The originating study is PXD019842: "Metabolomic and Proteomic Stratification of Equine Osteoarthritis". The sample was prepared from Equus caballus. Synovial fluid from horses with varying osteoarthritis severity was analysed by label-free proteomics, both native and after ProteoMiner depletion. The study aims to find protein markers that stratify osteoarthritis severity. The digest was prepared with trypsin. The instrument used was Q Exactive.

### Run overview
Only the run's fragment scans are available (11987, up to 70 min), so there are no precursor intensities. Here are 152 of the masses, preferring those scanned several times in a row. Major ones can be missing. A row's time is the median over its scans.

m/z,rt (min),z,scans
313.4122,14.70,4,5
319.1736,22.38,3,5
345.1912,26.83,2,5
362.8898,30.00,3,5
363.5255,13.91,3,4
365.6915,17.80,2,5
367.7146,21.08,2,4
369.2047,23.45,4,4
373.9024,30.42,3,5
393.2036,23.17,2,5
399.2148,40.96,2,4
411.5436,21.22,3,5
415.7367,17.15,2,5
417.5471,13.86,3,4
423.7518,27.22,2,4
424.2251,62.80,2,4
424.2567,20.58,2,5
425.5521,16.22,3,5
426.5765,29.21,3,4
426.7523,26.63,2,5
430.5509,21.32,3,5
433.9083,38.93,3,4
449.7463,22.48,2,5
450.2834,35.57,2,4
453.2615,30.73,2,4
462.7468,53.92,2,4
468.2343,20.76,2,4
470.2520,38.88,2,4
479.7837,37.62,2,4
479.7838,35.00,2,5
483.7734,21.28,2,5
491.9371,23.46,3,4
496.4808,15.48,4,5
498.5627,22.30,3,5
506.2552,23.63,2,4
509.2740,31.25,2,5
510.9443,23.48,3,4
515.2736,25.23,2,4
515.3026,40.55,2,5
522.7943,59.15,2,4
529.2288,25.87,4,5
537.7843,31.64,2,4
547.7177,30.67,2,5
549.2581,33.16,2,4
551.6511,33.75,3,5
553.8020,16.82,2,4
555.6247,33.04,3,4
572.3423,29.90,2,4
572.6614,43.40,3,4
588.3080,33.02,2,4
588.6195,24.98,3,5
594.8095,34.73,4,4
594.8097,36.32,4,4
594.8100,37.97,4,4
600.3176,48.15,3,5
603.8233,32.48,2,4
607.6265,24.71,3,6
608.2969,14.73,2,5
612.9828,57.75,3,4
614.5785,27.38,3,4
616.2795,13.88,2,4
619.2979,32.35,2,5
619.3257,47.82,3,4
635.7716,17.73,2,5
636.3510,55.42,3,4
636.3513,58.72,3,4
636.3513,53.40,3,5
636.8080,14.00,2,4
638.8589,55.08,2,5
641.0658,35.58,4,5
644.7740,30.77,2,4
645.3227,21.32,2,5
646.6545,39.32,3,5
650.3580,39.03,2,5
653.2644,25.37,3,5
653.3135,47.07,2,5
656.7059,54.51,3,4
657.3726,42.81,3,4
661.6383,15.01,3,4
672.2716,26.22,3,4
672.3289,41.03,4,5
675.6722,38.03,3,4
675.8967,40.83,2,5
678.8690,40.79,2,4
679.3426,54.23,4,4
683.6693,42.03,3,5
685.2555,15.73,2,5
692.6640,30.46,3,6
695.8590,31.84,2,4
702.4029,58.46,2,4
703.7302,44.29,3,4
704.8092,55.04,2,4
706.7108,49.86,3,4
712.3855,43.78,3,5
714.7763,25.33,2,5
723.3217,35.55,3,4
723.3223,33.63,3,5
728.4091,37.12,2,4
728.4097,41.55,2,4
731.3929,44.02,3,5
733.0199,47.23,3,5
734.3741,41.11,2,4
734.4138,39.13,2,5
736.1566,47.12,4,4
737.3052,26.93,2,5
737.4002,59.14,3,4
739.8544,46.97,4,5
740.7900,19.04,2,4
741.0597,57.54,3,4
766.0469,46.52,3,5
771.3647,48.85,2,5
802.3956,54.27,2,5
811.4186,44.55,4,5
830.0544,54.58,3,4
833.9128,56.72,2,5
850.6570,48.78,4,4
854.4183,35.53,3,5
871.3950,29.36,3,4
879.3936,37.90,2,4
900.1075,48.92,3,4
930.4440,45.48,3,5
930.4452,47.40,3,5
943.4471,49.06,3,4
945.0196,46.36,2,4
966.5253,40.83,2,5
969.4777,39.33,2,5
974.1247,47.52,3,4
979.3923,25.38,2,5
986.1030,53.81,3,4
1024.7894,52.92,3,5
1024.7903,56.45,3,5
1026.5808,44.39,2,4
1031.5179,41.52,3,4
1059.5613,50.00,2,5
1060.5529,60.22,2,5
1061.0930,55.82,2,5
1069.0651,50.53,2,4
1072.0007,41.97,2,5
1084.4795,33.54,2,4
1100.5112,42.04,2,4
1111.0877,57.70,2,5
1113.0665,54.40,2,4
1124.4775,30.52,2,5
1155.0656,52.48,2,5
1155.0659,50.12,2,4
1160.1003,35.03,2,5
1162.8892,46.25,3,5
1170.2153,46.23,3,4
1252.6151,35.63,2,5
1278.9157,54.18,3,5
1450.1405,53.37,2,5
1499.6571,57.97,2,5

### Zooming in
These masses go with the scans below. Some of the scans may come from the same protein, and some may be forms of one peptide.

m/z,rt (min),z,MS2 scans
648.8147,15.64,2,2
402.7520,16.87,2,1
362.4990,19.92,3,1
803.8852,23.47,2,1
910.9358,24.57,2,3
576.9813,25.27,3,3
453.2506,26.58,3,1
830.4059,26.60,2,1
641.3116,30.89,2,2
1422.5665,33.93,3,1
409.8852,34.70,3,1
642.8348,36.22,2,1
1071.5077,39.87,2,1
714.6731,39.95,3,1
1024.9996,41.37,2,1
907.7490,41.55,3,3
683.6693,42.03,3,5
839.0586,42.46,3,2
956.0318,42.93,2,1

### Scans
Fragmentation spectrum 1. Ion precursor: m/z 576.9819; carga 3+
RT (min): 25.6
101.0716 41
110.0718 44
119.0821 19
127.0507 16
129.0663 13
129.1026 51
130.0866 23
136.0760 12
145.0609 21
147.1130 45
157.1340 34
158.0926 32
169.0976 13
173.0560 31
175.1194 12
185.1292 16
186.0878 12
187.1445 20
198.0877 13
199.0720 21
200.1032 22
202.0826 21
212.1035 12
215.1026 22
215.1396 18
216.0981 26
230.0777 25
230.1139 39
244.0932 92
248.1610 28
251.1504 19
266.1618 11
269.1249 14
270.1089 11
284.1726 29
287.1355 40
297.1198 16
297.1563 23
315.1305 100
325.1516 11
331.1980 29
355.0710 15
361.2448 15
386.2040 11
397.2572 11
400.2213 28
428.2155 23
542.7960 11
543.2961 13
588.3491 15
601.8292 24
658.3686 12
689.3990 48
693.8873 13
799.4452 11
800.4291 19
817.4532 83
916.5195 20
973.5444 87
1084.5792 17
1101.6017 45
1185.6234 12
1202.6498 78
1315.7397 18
Ranking:
* VN(+0.98)GAAITQGVQTTRPSK	confident, 98%
Source protein: a variant or close relative of Immmunoglobulin lambda light chain variable region (IGL, A0A0A1E981)
Fragment annotation:
imm(Q): 101.0716
y_1-H2O: 129.1026
y_1-NH3: 130.0866
y_1: 147.1130
internal GAA: 200.1032
b_2: 215.1026
internal N(+0.98)GA: 244.0932
internal TQG-H2O: 269.1249
internal TQG: 287.1355
internal N(+0.98)GAA: 315.1305
b_4-H2O: 325.1516
y_3: 331.1980
internal TQGV: 386.2040
y_7-H2O²⁺: 400.2213
y_10-NH3²⁺: 542.7960
y_10-NH3²⁺ 13C: 543.2961
y_5: 588.3491
y_11²⁺: 601.8292
y_12²⁺: 658.3686
y_6: 689.3990
y_13²⁺: 693.8873
y_7-H2O: 799.4452
y_7-NH3: 800.4291
y_7: 817.4532
y_8: 916.5195
y_9: 973.5444
y_10-NH3: 1084.5792
y_10: 1101.6017
y_11-NH3: 1185.6234
y_11: 1202.6498
y_12: 1315.7397

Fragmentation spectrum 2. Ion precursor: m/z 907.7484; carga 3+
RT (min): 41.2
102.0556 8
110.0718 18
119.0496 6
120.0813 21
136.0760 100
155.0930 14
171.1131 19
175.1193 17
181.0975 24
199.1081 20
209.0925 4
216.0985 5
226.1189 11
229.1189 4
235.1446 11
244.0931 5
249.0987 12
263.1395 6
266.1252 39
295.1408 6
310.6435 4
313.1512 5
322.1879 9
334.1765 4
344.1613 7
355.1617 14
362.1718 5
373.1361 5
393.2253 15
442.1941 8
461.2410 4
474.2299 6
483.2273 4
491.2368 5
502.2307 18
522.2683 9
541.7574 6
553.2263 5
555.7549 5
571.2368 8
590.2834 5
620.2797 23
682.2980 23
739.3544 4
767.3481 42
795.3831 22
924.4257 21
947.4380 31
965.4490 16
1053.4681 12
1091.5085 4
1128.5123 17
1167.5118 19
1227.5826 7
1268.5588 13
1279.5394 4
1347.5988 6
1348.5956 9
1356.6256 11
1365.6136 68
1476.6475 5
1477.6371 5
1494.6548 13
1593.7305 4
Ranking:
* HQPQEFPTYVEPTNEEIC(+57.02)EAFR	confident, 99%
Source protein: Vitamin D-binding protein (GC, F6T0P6)
Fragment annotation:
imm(E): 102.0556
imm(H): 110.0718
imm(F): 120.0813
imm(Y): 136.0760
internal PT-CO: 171.1131
y_1: 175.1193
internal PT-H2O: 181.0975
internal PT: 199.1081
internal TN: 216.0985
internal QP: 226.1189
internal VE: 229.1189
internal YV-CO: 235.1446
internal NE: 244.0931
b_2-NH3: 249.0987
internal YV: 263.1395
b_2: 266.1252
internal PTN-H2O: 295.1408
b_5²⁺: 310.6435
internal PTN: 313.1512
y_2: 322.1879
internal PTY-H2O: 344.1613
internal PQE: 355.1617
internal PTY: 362.1718
internal NEE: 373.1361
y_3: 393.2253
internal EPTN: 442.1941
internal PTYV: 461.2410
b_8²⁺: 483.2273
b_4: 491.2368
internal PQEF: 502.2307
y_4: 522.2683
b_9-H2O²⁺: 555.7549
internal PTNEE: 571.2368
internal PTYVE: 590.2834
b_5: 620.2797
y_5: 682.2980
a_6: 739.3544
b_6: 767.3481
y_6: 795.3831
y_7: 924.4257
b_8-H2O: 947.4380
b_8: 965.4490
y_8: 1053.4681
b_9: 1128.5123
y_9: 1167.5118
b_10: 1227.5826
y_10: 1268.5588
y_11-H2O: 1347.5988
y_11-NH3: 1348.5956
b_11: 1356.6256
y_11: 1365.6136
y_12-H2O: 1476.6475
y_12-NH3: 1477.6371
y_12: 1494.6548
y_13: 1593.7305

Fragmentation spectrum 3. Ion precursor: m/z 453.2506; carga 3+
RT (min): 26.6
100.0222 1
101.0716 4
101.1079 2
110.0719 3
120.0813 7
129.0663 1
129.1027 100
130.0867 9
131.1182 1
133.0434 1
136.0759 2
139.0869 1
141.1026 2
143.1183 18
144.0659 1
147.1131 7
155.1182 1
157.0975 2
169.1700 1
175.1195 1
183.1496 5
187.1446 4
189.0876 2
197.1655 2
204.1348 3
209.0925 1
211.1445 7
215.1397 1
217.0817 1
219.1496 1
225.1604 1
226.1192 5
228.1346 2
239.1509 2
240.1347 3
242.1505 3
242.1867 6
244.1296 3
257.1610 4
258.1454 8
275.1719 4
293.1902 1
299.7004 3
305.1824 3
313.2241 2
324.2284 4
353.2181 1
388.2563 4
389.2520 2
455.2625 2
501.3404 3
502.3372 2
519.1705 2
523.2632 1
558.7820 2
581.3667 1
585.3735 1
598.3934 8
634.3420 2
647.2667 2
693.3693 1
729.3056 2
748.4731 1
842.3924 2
Ranking:
* KAITLAIGDGANDV	tentative, 55%
Source protein: Phospholipid-transporting ATPase (ATP8B1, A0A9L0R9T4), if the peptide is right
Fragment annotation:
a_1: 101.1079
b_6²⁺: 299.7004
b_3: 313.2241
b_6-NH3: 581.3667
b_6: 598.3934
y_7: 647.2667

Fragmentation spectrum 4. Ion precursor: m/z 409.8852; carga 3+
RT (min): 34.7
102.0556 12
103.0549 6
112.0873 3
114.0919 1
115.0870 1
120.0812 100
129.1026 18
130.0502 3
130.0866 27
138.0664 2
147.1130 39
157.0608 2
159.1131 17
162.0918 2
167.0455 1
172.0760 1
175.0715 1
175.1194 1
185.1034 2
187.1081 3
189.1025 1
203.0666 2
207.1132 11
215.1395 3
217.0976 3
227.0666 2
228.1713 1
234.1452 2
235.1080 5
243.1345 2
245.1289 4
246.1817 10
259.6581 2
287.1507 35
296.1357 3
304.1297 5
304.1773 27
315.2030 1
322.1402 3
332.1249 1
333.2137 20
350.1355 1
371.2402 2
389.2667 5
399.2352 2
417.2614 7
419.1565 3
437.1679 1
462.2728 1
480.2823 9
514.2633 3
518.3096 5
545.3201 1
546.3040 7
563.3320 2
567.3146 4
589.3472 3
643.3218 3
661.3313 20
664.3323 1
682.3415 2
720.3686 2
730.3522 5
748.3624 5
Ranking:
* FRIEDSFSVK	confident, 99%
Source protein: Antithrombin-III (SERPINC1, A0A9L0S3J2)
Fragment annotation:
imm(E): 102.0556
imm(R-NH3): 112.0873
imm(F): 120.0812
y_1-H2O: 129.1026
y_1-NH3: 130.0866
y_1: 147.1130
internal SV-CO: 159.1131
internal DS-CO: 175.0715
internal SV: 187.1081
internal DS: 203.0666
internal SF-CO: 207.1132
internal IE-CO: 215.1395
internal SF-H2O: 217.0976
y_2-H2O: 228.1713
internal SF: 235.1080
internal IE: 243.1345
y_2: 246.1817
b_2-NH3: 287.1507
internal SFS-H2O: 304.1297
b_2: 304.1773
y_3-H2O: 315.2030
internal SFS: 322.1402
internal DSF-H2O: 332.1249
y_3: 333.2137
internal DSF: 350.1355
a_3: 389.2667
internal RIE: 399.2352
b_3: 417.2614
internal DSFS: 437.1679
y_4-H2O: 462.2728
y_4: 480.2823
internal RIED: 514.2633
a_4: 518.3096
b_4: 546.3040
y_5: 567.3146
b_5-H2O: 643.3218
b_5: 661.3313
y_6-H2O: 664.3323
y_6: 682.3415
a_6: 720.3686
b_6-H2O: 730.3522
b_6: 748.3624

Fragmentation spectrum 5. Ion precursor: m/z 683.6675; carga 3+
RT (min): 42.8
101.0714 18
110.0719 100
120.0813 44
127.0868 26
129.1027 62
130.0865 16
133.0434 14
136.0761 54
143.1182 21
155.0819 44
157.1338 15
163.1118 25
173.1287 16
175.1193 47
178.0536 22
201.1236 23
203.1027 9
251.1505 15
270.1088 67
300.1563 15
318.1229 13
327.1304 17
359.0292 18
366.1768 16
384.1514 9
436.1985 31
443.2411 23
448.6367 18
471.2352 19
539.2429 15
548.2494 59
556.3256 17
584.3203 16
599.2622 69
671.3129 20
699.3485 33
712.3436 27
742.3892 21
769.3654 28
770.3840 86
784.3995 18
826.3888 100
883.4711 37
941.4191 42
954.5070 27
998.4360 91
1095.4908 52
Ranking:
* VSFHLDALAPGDGGLYTC(+57.02)R	confident, 99%
Source protein: Alpha-1-B glycoprotein (A1BG, F6VJR6)
Fragment annotation:
imm(H): 110.0719
imm(F): 120.0813
internal PG-CO: 127.0868
imm(C(cam)): 133.0434
imm(Y): 136.0761
internal PG: 155.0819
y_1: 175.1193
internal HL: 251.1505
internal PGD: 270.1088
internal LDA: 300.1563
y_2-NH3: 318.1229
internal PGDG: 327.1304
internal HLD: 366.1768
internal PGDGG: 384.1514
y_3: 436.1985
a_4: 443.2411
b_4: 471.2352
y_10-H2O²⁺: 539.2429
y_10²⁺: 548.2494
a_5: 556.3256
b_5: 584.3203
y_4: 599.2622
b_6: 699.3485
y_5: 712.3436
a_7: 742.3892
y_6: 769.3654
b_7: 770.3840
y_7: 826.3888
b_8: 883.4711
y_8: 941.4191
b_9: 954.5070
y_9: 998.4360
y_10: 1095.4908

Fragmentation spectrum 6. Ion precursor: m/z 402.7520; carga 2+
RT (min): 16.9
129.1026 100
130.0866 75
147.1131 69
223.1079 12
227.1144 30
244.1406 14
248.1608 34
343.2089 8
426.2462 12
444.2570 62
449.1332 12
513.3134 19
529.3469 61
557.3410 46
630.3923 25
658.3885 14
Ranking:
* VRSTLTK	leaning, 80%
Source protein: Rac GTPase-activating protein 1 (RACGAP1, A0A9L0RDH2), if the peptide is right
Fragment annotation:
y_1-H2O: 129.1026
y_1-NH3: 130.0866
y_1: 147.1131
internal RS: 244.1406
y_2: 248.1608
b_3: 343.2089
b_4-H2O: 426.2462
b_4: 444.2570
a_5: 529.3469
b_5: 557.3410
a_6: 630.3923
b_6: 658.3885

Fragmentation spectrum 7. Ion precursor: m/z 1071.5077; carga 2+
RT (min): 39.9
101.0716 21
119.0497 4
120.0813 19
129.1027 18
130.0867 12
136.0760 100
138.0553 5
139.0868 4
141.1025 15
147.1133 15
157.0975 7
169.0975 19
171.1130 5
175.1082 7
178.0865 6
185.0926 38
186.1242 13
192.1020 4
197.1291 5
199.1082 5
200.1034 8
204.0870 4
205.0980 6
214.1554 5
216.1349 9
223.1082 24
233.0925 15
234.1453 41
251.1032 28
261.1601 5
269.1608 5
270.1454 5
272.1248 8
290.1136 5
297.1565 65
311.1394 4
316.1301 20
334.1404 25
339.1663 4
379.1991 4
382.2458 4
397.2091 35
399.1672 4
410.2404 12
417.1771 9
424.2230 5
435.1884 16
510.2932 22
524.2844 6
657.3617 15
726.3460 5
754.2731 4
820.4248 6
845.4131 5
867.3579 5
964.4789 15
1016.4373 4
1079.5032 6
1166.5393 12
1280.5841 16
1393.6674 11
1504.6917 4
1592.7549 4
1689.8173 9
Ranking:
* YSTTPAQLNSDGSYFLYSK	confident, 99%
Source protein: Immunoglobulin heavy constant mu (IGHM, H9GZQ9)
Fragment annotation:
imm(Q): 101.0716
imm(F): 120.0813
y_1-H2O: 129.1027
y_1-NH3: 130.0867
imm(Y): 136.0760
internal PA-CO: 141.1025
y_1: 147.1133
internal PA: 169.0975
internal TP-CO: 171.1130
internal TP: 199.1082
internal AQ: 200.1034
y_2-H2O: 216.1349
a_2: 223.1082
b_2-H2O: 233.0925
y_2: 234.1453
b_2: 251.1032
internal FL: 261.1601
internal TPA: 270.1454
internal PAQ: 297.1565
internal YF: 311.1394
b_3-H2O: 334.1404
y_3-H2O: 379.1991
y_3: 397.2091
internal PAQL: 410.2404
internal YFL: 424.2230
b_4-H2O: 435.1884
y_4: 510.2932
internal PAQLN: 524.2844
y_5: 657.3617
y_6: 820.4248
y_15²⁺: 845.4131
y_8: 964.4789
y_9: 1079.5032
y_10: 1166.5393
y_11: 1280.5841
y_12: 1393.6674
y_13-NH3: 1504.6917
y_14: 1592.7549
y_15: 1689.8173

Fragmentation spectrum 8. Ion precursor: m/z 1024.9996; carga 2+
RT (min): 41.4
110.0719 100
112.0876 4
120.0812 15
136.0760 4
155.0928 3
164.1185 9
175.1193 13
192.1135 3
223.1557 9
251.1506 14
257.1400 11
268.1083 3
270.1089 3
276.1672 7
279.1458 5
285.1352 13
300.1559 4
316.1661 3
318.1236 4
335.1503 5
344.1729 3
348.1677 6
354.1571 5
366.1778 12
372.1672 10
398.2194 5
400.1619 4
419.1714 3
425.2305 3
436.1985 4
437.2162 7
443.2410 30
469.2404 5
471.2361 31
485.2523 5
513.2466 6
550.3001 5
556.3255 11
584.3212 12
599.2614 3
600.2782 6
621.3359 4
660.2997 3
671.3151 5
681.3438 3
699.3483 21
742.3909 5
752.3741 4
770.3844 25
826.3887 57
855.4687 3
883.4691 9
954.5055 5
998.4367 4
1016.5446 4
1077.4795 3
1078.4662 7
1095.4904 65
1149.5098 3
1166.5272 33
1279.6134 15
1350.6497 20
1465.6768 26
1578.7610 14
The same neutral mass as scan 5, at another charge. Shared peaks include that scan's b_8, b_9, y_1, y_3, y_4, y_7, y_9 and y_10.
Ranking:
* VSFHLDALAPGDGGLYTC(+57.02)R	confident, 99%
Source protein: Alpha-1-B glycoprotein (A1BG, F6VJR6)
Fragment annotation:
imm(H): 110.0719
imm(R-NH3): 112.0876
imm(F): 120.0812
imm(Y): 136.0760
y_1: 175.1193
internal HL-CO: 223.1557
internal HL: 251.1506
internal FH-CO: 257.1400
internal PGD: 270.1089
internal FH: 285.1352
internal LDA: 300.1559
b_3-H2O: 316.1661
y_2-NH3: 318.1236
y_2: 335.1503
internal SFH-H2O: 354.1571
internal HLD: 366.1778
internal SFH: 372.1672
internal FHL: 398.2194
y_3-NH3: 419.1714
y_3: 436.1985
internal HLDA: 437.2162
a_4: 443.2410
b_4: 471.2361
internal SFHL: 485.2523
internal FHLD: 513.2466
a_5: 556.3255
b_5: 584.3212
y_4: 599.2614
b_6: 699.3483
a_7: 742.3909
b_7-H2O: 752.3741
b_7: 770.3844
y_7: 826.3887
a_8: 855.4687
b_8: 883.4691
b_9: 954.5055
y_9: 998.4367
y_10-H2O: 1077.4795
y_10-NH3: 1078.4662
y_10: 1095.4904
y_11-NH3: 1149.5098
y_11: 1166.5272
y_12: 1279.6134
y_13: 1350.6497
y_14: 1465.6768
y_15: 1578.7610

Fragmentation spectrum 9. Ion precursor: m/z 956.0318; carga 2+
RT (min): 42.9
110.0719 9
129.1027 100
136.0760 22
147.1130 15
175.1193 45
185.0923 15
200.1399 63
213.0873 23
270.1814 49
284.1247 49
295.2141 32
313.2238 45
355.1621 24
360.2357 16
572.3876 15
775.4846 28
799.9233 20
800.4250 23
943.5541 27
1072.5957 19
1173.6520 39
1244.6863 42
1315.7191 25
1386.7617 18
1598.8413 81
Ranking:
* AKLPDAAATELEELVGKR	confident, 99%
Source protein: Vitamin D-binding protein (GC, F6T0P6)
Fragment annotation:
y_1: 175.1193
internal PD-CO: 185.0923
b_2: 200.1399
internal PD: 213.0873
internal LVG: 270.1814
internal PDA: 284.1247
b_3-H2O: 295.2141
b_3: 313.2238
internal PDAA: 355.1621
y_3: 360.2357
y_5: 572.3876
y_15²⁺: 799.9233
y_15²⁺ 13C: 800.4250
y_8: 943.5541
y_9: 1072.5957
y_10: 1173.6520
y_11: 1244.6863
y_12: 1315.7191
y_13: 1386.7617
y_15: 1598.8413

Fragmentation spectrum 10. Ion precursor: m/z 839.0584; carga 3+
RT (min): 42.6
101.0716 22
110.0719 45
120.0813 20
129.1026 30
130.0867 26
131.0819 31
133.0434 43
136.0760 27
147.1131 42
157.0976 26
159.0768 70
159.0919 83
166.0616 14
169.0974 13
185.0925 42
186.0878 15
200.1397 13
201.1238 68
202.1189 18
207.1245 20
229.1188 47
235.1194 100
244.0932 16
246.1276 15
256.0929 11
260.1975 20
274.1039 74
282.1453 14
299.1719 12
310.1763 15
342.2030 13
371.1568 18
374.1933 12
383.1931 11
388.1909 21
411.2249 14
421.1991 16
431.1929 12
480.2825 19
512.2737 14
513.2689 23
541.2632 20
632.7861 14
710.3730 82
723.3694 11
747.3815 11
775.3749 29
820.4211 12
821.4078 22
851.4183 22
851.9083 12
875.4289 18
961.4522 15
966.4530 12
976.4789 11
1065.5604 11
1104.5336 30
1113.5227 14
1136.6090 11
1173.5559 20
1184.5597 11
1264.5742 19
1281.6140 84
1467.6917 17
Ranking:
* TGDPSGEGLPHWPAFDQNEGYLK	confident, 99%
Source protein: Carboxylic ester hydrolase (LOC100050685, A0A9L0SFT5)
Fragment annotation:
imm(Q): 101.0716
imm(H): 110.0719
imm(F): 120.0813
y_1-H2O: 129.1026
y_1-NH3: 130.0867
a_2: 131.0819
imm(Y): 136.0760
y_1: 147.1131
internal PS-CO: 157.0976
b_2: 159.0768
imm(W): 159.0919
internal PA: 169.0974
internal PS: 185.0925
internal PH-CO: 207.1245
internal PH: 235.1194
internal DQ: 244.0932
b_3-H2O: 256.0929
y_2: 260.1975
b_3: 274.1039
b_4: 371.1568
internal PHW: 421.1991
internal PAFD: 431.1929
y_4: 480.2825
internal PSGEGL: 541.2632
y_6: 723.3694
y_8: 966.4530
y_9: 1113.5227
y_10: 1184.5597
y_11: 1281.6140
y_12: 1467.6917
Probably mixed in: DLLFRDDTQC(+57.02)LANLQPTTTYK, 3+, precursor 838.42. Ions: b_2 229.1188, y_2 310.1763, b_3 342.2030, y_3 411.2249, y_4 512.2737, y_6 710.3730, b_7 875.4289, b_8 976.4789, y_9 1065.5604, b_9 1104.5336

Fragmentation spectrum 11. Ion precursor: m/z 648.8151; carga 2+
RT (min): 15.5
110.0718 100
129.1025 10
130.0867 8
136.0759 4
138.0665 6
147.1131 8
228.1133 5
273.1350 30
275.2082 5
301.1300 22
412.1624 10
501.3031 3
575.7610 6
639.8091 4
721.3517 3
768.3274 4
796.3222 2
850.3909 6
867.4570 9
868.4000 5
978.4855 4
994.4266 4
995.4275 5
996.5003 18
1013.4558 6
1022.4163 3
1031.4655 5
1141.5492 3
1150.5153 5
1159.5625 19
Ranking:
* HYEGSTVPEKK, carrying a sodium ion in place of a proton (+21.982 Da) at an undetermined site	fairly confident, 90%
Source protein: Haptoglobin (LOC100067869, F6XWM5)
Fragment annotation:
imm(H): 110.0718
y_1-H2O: 129.1025
y_1-NH3: 130.0867
imm(Y): 136.0759
y_1: 147.1131
a_2: 273.1350
y_2: 275.2082
b_2: 301.1300
y_4: 501.3031
b_10²⁺: 575.7610
prec-H2O²⁺: 639.8091
a_7: 768.3274
b_7: 796.3222
y_9-H2O: 978.4855
a_9: 994.4266
a_9 13C: 995.4275
y_9: 996.5003
b_9: 1022.4163
y_10-H2O: 1141.5492
b_10: 1150.5153
y_10: 1159.5625

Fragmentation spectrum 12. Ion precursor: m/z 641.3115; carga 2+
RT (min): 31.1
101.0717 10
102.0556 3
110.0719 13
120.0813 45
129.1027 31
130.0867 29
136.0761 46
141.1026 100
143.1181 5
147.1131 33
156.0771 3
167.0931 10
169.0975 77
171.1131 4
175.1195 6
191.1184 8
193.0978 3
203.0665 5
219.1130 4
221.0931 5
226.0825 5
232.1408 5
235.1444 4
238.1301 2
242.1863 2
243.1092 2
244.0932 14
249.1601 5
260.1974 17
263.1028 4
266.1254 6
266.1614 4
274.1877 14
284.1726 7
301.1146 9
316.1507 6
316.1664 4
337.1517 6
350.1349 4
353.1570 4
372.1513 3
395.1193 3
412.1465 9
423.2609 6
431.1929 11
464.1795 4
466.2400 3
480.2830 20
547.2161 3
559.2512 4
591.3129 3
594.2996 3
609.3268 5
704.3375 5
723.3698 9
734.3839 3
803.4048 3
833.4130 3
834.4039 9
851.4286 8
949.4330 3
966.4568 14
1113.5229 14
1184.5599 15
Compared with scan 10, the neutral mass is about 1233.54 Da lighter. Recurring here: scan 10's y_1, y_2, y_4, y_6, y_8, y_9 and y_10.
Ranking:
* PAFDQNEGYLK	confident, 99%
Source protein: Carboxylic ester hydrolase (LOC100050685, A0A9L0SFT5)
Fragment annotation:
imm(Q): 101.0717
imm(E): 102.0556
imm(F): 120.0813
y_1-H2O: 129.1027
y_1-NH3: 130.0867
imm(Y): 136.0761
a_2: 141.1026
y_1: 147.1131
b_2: 169.0975
internal AF-CO: 191.1184
internal GY-CO: 193.0978
internal AF: 219.1130
internal GY: 221.0931
y_2-H2O: 242.1863
internal QN: 243.1092
internal DQ: 244.0932
y_2: 260.1974
internal FD: 263.1028
internal NEG: 301.1146
b_3: 316.1664
internal EGY: 350.1349
internal QNE: 372.1513
y_3: 423.2609
b_4: 431.1929
internal NEGY: 464.1795
y_4: 480.2830
b_5: 559.2512
y_5-H2O: 591.3129
y_5: 609.3268
y_6: 723.3698
y_7-H2O: 833.4130
y_7-NH3: 834.4039
y_7: 851.4286
y_8-NH3: 949.4330
y_8: 966.4568
y_9: 1113.5229
y_10: 1184.5599

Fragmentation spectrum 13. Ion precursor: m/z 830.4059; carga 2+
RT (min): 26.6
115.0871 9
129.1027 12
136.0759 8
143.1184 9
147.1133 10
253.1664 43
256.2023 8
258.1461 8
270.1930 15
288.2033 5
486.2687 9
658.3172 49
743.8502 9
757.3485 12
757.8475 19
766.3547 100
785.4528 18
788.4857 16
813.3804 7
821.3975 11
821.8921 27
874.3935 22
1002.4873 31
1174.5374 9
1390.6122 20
Ranking:
* LRSEGDGVYALNSEK, carrying a sodium ion in place of a proton (+21.982 Da) at an undetermined site	tentative, 40%
Source protein: Haptoglobin (LOC100067869, F6XWM5), if the peptide is right
Fragment annotation:
y_1-H2O: 129.1027
imm(Y): 136.0759
y_1: 147.1133
b_2-NH3: 253.1664
b_2: 270.1930
b_4: 486.2687
b_6: 658.3172
b_14²⁺: 757.3485
b_14²⁺ 13C: 757.8475
prec-H2O²⁺: 821.3975
prec-NH3²⁺: 821.8921
y_9: 1002.4873
y_11: 1174.5374
y_13: 1390.6122

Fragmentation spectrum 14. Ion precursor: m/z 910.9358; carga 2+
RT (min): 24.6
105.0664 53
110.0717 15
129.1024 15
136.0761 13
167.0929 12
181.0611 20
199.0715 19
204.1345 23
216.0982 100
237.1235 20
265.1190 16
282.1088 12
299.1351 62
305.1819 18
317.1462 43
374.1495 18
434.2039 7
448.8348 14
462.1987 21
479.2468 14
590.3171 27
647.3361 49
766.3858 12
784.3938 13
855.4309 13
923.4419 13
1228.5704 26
Ranking: none found

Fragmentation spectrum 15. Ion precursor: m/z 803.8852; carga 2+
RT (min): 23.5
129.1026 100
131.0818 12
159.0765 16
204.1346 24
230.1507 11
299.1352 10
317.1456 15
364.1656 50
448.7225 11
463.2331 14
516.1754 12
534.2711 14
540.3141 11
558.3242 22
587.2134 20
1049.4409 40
Ranking:
* ASGTKLPEC(+57.02)EAVC(+57.02)GK	confident, 99%
Source protein: Haptoglobin (LOC100067869, F6XWM5)
Fragment annotation:
y_1-H2O: 129.1026
a_2: 131.0818
b_2: 159.0765
y_2: 204.1346
internal TK: 230.1507
b_4-H2O: 299.1352
b_4: 317.1456
y_3: 364.1656
y_4: 463.2331
internal PEC(+57.02)E: 516.1754
y_5: 534.2711
b_6-H2O: 540.3141
b_6: 558.3242
internal PEC(+57.02)EA: 587.2134
y_9: 1049.4409

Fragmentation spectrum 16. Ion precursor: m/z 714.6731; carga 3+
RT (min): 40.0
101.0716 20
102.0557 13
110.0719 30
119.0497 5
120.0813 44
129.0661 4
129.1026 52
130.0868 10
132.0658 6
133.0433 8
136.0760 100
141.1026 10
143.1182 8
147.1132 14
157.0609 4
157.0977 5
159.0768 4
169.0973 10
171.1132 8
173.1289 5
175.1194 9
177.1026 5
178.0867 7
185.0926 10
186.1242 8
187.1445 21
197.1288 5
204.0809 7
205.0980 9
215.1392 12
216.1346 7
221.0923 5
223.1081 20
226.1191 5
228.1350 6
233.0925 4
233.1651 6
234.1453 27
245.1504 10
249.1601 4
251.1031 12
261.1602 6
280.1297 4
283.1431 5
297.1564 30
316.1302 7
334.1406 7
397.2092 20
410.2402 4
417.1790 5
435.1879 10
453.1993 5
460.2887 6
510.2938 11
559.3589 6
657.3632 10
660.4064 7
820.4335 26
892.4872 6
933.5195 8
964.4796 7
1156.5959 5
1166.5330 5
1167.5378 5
Same neutral mass as scan 7, at another charge and at about the same time. The peaks in common include that scan's y_1, y_2, y_3, y_4, y_5, y_6, y_8 and y_10.
Ranking:
* YSTTPAQLNSDGSYFLYSK	confident, 99%
Source protein: Immunoglobulin heavy constant mu (IGHM, H9GZQ9)
Fragment annotation:
imm(Q): 101.0716
imm(F): 120.0813
y_1-H2O: 129.1026
y_1-NH3: 130.0868
imm(Y): 136.0760
internal PA-CO: 141.1026
y_1: 147.1132
internal PA: 169.0973
y_2-H2O: 216.1346
a_2: 223.1081
internal LN: 228.1350
b_2-H2O: 233.0925
internal FL-CO: 233.1651
y_2: 234.1453
b_2: 251.1031
internal FL: 261.1602
internal PAQ: 297.1564
b_3-H2O: 334.1406
y_3: 397.2092
internal PAQL: 410.2402
b_4-H2O: 435.1879
b_4: 453.1993
y_4: 510.2938
y_5: 657.3632
y_6: 820.4335
y_8: 964.4796
y_10: 1166.5330
y_10 13C: 1167.5378

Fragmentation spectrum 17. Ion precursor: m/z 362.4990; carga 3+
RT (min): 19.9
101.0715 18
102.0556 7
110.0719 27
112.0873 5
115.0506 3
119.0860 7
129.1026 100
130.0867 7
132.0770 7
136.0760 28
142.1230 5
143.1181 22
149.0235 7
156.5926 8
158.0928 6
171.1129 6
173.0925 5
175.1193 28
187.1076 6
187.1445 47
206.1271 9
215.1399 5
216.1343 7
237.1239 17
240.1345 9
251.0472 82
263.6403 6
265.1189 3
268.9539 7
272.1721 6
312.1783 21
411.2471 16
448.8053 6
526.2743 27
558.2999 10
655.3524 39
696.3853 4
Ranking:
* NC(+57.02)DGIDVHR	confident, 99%
Source protein: Pregnancy zone protein (LOC100061763, F6REX3)
Fragment annotation:
imm(H): 110.0719
imm(R-NH3): 112.0873
y_2²⁺: 156.5926
y_1-NH3: 158.0928
y_1: 175.1193
y_3²⁺: 206.1271
y_4²⁺: 263.6403
y_2: 312.1783
y_3: 411.2471
y_4: 526.2743
y_6: 696.3853

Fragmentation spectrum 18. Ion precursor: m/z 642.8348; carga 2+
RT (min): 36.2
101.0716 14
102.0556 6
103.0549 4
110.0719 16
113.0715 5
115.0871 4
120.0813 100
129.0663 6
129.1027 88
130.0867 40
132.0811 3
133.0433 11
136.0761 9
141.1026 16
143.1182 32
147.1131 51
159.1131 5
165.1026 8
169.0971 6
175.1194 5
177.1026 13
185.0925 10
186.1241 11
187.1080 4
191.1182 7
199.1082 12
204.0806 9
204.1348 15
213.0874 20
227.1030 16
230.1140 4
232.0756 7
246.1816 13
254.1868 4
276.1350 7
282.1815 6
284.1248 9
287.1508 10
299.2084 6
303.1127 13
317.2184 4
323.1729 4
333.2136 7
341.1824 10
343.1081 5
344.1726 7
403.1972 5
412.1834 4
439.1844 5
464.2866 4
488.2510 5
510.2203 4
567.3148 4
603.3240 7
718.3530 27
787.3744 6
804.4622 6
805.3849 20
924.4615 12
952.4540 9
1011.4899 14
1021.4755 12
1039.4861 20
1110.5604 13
Against scan 4, the neutral mass is about 57.02 Da heavier. Recurring here: that scan's y_1, y_2, y_3 and y_5. Moved by the same mass: that scan's b_4 to 603.3240, b_5 to 718.3530, b_6 to 805.3849.
Ranking:
* (+57.02)-FRIEDSFSVK	leaning, 65%
Source protein: Antithrombin-III (SERPINC1, A0A9L0S3J2), if the peptide is right
Fragment annotation:
imm(E): 102.0556
imm(F): 120.0813
y_1-H2O: 129.1027
y_1-NH3: 130.0867
y_1: 147.1131
internal SV-CO: 159.1131
internal SV-H2O: 169.0971
a_1: 177.1026
internal SV: 187.1080
y_2: 246.1816
y_3: 333.2136
b_2-NH3: 344.1726
b_6²⁺: 403.1972
y_5: 567.3148
b_4: 603.3240
b_5: 718.3530
b_6-H2O: 787.3744
b_6: 805.3849
y_8: 924.4615
b_7: 952.4540
a_8: 1011.4899
b_8-H2O: 1021.4755
b_8: 1039.4861

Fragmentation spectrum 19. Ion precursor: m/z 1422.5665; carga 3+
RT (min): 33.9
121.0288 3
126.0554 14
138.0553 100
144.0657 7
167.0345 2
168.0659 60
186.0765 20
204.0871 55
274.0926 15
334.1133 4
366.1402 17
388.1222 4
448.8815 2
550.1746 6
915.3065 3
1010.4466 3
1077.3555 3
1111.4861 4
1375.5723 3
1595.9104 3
Ranking: unknown

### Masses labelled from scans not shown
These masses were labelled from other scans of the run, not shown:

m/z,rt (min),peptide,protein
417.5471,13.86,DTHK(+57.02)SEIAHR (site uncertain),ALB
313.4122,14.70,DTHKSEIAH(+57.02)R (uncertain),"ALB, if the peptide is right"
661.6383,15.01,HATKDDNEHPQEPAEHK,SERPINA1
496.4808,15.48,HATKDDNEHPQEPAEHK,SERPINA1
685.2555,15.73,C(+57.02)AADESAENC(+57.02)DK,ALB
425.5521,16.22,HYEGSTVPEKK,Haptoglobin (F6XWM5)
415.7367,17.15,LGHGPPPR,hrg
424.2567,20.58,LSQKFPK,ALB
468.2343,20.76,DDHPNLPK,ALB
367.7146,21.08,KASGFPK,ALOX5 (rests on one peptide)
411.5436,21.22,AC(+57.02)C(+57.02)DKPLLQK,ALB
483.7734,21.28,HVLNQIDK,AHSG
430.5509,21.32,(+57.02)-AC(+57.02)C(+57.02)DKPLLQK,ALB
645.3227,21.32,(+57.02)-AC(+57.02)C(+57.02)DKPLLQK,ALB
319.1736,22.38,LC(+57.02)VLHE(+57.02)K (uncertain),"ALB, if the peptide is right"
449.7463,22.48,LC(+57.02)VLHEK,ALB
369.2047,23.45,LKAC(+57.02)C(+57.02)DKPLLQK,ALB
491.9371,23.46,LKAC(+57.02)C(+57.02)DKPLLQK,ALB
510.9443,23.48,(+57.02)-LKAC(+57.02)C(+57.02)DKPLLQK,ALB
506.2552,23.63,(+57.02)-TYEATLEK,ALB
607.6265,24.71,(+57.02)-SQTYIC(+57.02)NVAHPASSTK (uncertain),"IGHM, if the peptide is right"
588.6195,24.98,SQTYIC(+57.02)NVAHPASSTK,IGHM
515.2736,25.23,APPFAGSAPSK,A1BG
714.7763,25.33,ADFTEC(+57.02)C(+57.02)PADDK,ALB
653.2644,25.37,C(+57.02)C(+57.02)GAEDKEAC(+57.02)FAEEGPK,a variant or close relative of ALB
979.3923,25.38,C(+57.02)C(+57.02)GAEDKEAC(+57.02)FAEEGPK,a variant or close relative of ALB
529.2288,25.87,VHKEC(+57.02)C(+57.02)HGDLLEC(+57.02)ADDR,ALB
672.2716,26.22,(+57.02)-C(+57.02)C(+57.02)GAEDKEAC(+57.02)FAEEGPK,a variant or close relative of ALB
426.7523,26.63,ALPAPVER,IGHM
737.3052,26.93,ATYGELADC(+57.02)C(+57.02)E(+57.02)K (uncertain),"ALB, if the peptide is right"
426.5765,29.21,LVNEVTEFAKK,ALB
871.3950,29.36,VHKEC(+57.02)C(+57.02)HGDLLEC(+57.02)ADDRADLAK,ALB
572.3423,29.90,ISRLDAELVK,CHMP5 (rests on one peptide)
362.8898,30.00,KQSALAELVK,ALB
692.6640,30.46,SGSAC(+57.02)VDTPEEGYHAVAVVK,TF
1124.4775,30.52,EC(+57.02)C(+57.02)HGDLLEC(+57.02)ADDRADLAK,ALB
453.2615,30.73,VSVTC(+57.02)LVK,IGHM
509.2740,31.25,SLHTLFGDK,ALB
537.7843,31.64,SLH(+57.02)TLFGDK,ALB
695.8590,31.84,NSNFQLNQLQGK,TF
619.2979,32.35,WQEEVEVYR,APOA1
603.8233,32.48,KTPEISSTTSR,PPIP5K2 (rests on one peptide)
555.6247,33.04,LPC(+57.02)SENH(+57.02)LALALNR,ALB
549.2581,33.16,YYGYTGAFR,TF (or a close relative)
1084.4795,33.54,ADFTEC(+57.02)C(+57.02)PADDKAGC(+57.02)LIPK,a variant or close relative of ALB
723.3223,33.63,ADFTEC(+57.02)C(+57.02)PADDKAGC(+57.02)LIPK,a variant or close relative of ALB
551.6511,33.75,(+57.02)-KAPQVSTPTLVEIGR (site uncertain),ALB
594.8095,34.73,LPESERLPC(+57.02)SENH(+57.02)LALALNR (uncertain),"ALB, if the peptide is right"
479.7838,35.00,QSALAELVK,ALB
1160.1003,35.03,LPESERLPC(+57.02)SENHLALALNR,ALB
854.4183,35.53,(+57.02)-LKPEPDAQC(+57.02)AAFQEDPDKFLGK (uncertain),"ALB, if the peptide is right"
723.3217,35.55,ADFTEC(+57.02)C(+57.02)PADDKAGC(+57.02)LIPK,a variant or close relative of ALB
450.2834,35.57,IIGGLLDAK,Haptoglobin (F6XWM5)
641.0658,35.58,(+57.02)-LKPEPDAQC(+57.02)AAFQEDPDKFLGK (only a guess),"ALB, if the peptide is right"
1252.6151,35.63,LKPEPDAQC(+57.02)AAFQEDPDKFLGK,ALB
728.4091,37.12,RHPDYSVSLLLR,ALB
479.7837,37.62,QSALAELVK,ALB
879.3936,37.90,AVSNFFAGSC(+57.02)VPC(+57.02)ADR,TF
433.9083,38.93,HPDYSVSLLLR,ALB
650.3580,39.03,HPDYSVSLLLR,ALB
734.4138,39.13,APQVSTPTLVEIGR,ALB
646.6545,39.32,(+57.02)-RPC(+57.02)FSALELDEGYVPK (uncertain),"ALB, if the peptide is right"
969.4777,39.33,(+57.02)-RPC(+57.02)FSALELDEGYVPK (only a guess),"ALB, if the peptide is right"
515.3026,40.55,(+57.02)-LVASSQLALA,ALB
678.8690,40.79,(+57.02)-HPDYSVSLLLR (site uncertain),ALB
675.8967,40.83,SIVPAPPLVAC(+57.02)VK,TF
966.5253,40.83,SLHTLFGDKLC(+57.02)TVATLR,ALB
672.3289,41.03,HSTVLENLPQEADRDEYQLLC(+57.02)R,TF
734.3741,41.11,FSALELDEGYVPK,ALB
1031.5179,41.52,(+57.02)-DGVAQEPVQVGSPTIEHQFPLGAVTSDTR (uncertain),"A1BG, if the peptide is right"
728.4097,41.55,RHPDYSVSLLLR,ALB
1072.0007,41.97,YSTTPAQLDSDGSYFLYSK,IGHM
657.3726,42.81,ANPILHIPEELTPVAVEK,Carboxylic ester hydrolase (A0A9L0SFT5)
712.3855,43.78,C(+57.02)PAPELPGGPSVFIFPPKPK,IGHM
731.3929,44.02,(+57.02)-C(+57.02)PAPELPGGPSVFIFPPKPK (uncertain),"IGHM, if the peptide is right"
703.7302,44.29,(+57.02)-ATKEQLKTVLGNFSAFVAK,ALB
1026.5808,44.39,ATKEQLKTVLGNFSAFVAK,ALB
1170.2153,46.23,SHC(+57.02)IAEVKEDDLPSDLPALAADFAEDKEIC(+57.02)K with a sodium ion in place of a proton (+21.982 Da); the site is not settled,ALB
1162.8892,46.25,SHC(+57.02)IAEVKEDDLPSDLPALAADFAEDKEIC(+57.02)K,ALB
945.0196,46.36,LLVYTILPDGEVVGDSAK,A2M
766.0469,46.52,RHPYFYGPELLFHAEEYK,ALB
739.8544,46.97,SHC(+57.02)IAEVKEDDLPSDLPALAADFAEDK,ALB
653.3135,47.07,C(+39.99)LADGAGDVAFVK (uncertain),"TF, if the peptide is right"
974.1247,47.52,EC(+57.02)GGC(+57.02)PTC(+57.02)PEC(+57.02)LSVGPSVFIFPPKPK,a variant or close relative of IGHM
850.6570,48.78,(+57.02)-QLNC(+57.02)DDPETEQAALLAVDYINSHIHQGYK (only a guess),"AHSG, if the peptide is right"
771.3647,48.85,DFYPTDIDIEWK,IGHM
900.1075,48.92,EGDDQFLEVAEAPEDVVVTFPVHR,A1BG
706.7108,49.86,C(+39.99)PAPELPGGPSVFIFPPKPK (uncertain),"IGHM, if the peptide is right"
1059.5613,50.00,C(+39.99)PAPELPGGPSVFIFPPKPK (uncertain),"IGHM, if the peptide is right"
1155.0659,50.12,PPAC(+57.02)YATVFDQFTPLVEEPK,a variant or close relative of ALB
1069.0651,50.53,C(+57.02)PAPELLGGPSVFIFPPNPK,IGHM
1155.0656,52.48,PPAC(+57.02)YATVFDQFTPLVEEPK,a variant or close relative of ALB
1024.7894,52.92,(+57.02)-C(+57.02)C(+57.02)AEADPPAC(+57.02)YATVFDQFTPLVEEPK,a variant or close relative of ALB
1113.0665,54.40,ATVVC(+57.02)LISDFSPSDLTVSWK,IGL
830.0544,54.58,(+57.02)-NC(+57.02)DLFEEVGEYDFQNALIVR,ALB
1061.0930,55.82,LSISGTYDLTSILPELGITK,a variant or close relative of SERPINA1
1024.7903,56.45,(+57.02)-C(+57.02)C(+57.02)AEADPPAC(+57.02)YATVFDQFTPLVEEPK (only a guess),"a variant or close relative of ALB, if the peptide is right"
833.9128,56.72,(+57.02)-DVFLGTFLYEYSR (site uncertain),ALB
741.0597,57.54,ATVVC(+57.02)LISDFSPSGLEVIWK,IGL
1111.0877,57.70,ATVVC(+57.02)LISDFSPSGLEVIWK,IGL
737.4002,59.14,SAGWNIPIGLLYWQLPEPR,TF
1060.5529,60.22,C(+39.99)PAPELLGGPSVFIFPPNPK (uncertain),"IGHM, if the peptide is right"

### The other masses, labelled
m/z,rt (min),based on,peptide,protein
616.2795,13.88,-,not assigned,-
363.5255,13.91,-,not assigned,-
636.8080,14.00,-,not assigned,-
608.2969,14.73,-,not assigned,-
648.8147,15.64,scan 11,HYEGSTVPEKK with a sodium ion in place of a proton (+21.982 Da) (unlocalised),Haptoglobin (F6XWM5)
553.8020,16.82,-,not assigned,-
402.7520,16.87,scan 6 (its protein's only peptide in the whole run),VRSTLTK (uncertain),"RACGAP1, if the peptide is right (rests on one peptide)"
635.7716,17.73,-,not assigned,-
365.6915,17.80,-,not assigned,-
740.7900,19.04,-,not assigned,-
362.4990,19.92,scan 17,NC(+57.02)DGIDVHR,Pregnancy zone protein (F6REX3)
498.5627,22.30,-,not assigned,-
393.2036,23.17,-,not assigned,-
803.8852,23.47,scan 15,ASGTKLPEC(+57.02)EAVC(+57.02)GK,Haptoglobin (F6XWM5)
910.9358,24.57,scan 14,not assigned,-
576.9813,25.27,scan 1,VN(+0.98)GAAITQGVQTTRPSK,a variant or close relative of IGL
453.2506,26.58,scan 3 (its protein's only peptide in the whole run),KAITLAIGDGANDV (uncertain),"ATP8B1, if the peptide is right (rests on one peptide)"
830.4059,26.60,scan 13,LRSEGDGVYALNSEK with a sodium ion in place of a proton (+21.982 Da) (unlocalised) (only a guess),"Haptoglobin (F6XWM5), if the peptide is right"
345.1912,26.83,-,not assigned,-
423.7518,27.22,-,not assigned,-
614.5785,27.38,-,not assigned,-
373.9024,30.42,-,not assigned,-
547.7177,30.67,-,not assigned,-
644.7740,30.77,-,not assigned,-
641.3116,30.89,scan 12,PAFDQNEGYLK,Carboxylic ester hydrolase (A0A9L0SFT5)
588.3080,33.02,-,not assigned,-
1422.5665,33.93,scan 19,not assigned,-
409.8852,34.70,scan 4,FRIEDSFSVK,SERPINC1
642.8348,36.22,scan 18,(+57.02)-FRIEDSFSVK (uncertain),"SERPINC1, if the peptide is right"
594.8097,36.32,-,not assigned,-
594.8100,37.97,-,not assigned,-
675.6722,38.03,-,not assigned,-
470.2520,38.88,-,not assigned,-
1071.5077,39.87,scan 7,YSTTPAQLNSDGSYFLYSK,IGHM
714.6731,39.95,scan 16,YSTTPAQLNSDGSYFLYSK,IGHM
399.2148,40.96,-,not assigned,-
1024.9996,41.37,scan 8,VSFHLDALAPGDGGLYTC(+57.02)R,A1BG
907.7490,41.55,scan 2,HQPQEFPTYVEPTNEEIC(+57.02)EAFR,Vitamin D-binding protein (F6T0P6)
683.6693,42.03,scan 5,VSFHLDALAPGDGGLYTC(+57.02)R,A1BG
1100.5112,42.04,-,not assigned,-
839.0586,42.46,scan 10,TGDPSGEGLPHWPAFDQNEGYLK,Carboxylic ester hydrolase (A0A9L0SFT5)
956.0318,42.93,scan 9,AKLPDAAATELEELVGKR,Vitamin D-binding protein (F6T0P6)
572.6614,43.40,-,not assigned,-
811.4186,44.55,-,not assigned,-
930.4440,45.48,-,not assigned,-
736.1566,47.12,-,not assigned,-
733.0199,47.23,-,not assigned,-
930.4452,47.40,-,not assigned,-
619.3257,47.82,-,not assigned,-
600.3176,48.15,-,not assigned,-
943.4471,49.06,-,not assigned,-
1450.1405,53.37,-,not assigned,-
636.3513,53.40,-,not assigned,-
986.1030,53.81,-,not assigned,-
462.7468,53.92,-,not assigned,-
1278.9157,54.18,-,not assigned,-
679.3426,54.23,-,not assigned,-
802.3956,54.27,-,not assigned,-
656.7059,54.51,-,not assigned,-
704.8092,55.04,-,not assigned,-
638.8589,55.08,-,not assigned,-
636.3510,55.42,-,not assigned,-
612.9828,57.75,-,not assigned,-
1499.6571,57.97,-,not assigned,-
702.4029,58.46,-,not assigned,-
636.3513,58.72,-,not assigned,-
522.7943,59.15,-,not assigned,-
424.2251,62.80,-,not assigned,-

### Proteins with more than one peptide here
- Scans 2 and 9: 2 peptides of Vitamin D-binding protein (GC, F6T0P6). These scans cover residues 142-163 and 442-459 of its 488 residues.
- Scans 10 and 12: 2 peptides of Carboxylic ester hydrolase (LOC100050685, A0A9L0SFT5). These scans cover residues 492-514 of its 550 residues.
- Scans 11 and 15: 2 peptides of Haptoglobin (LOC100067869, F6XWM5). These scans cover residues 97-111 and 272-282 of its 366 residues. Scan 13 may belong here too.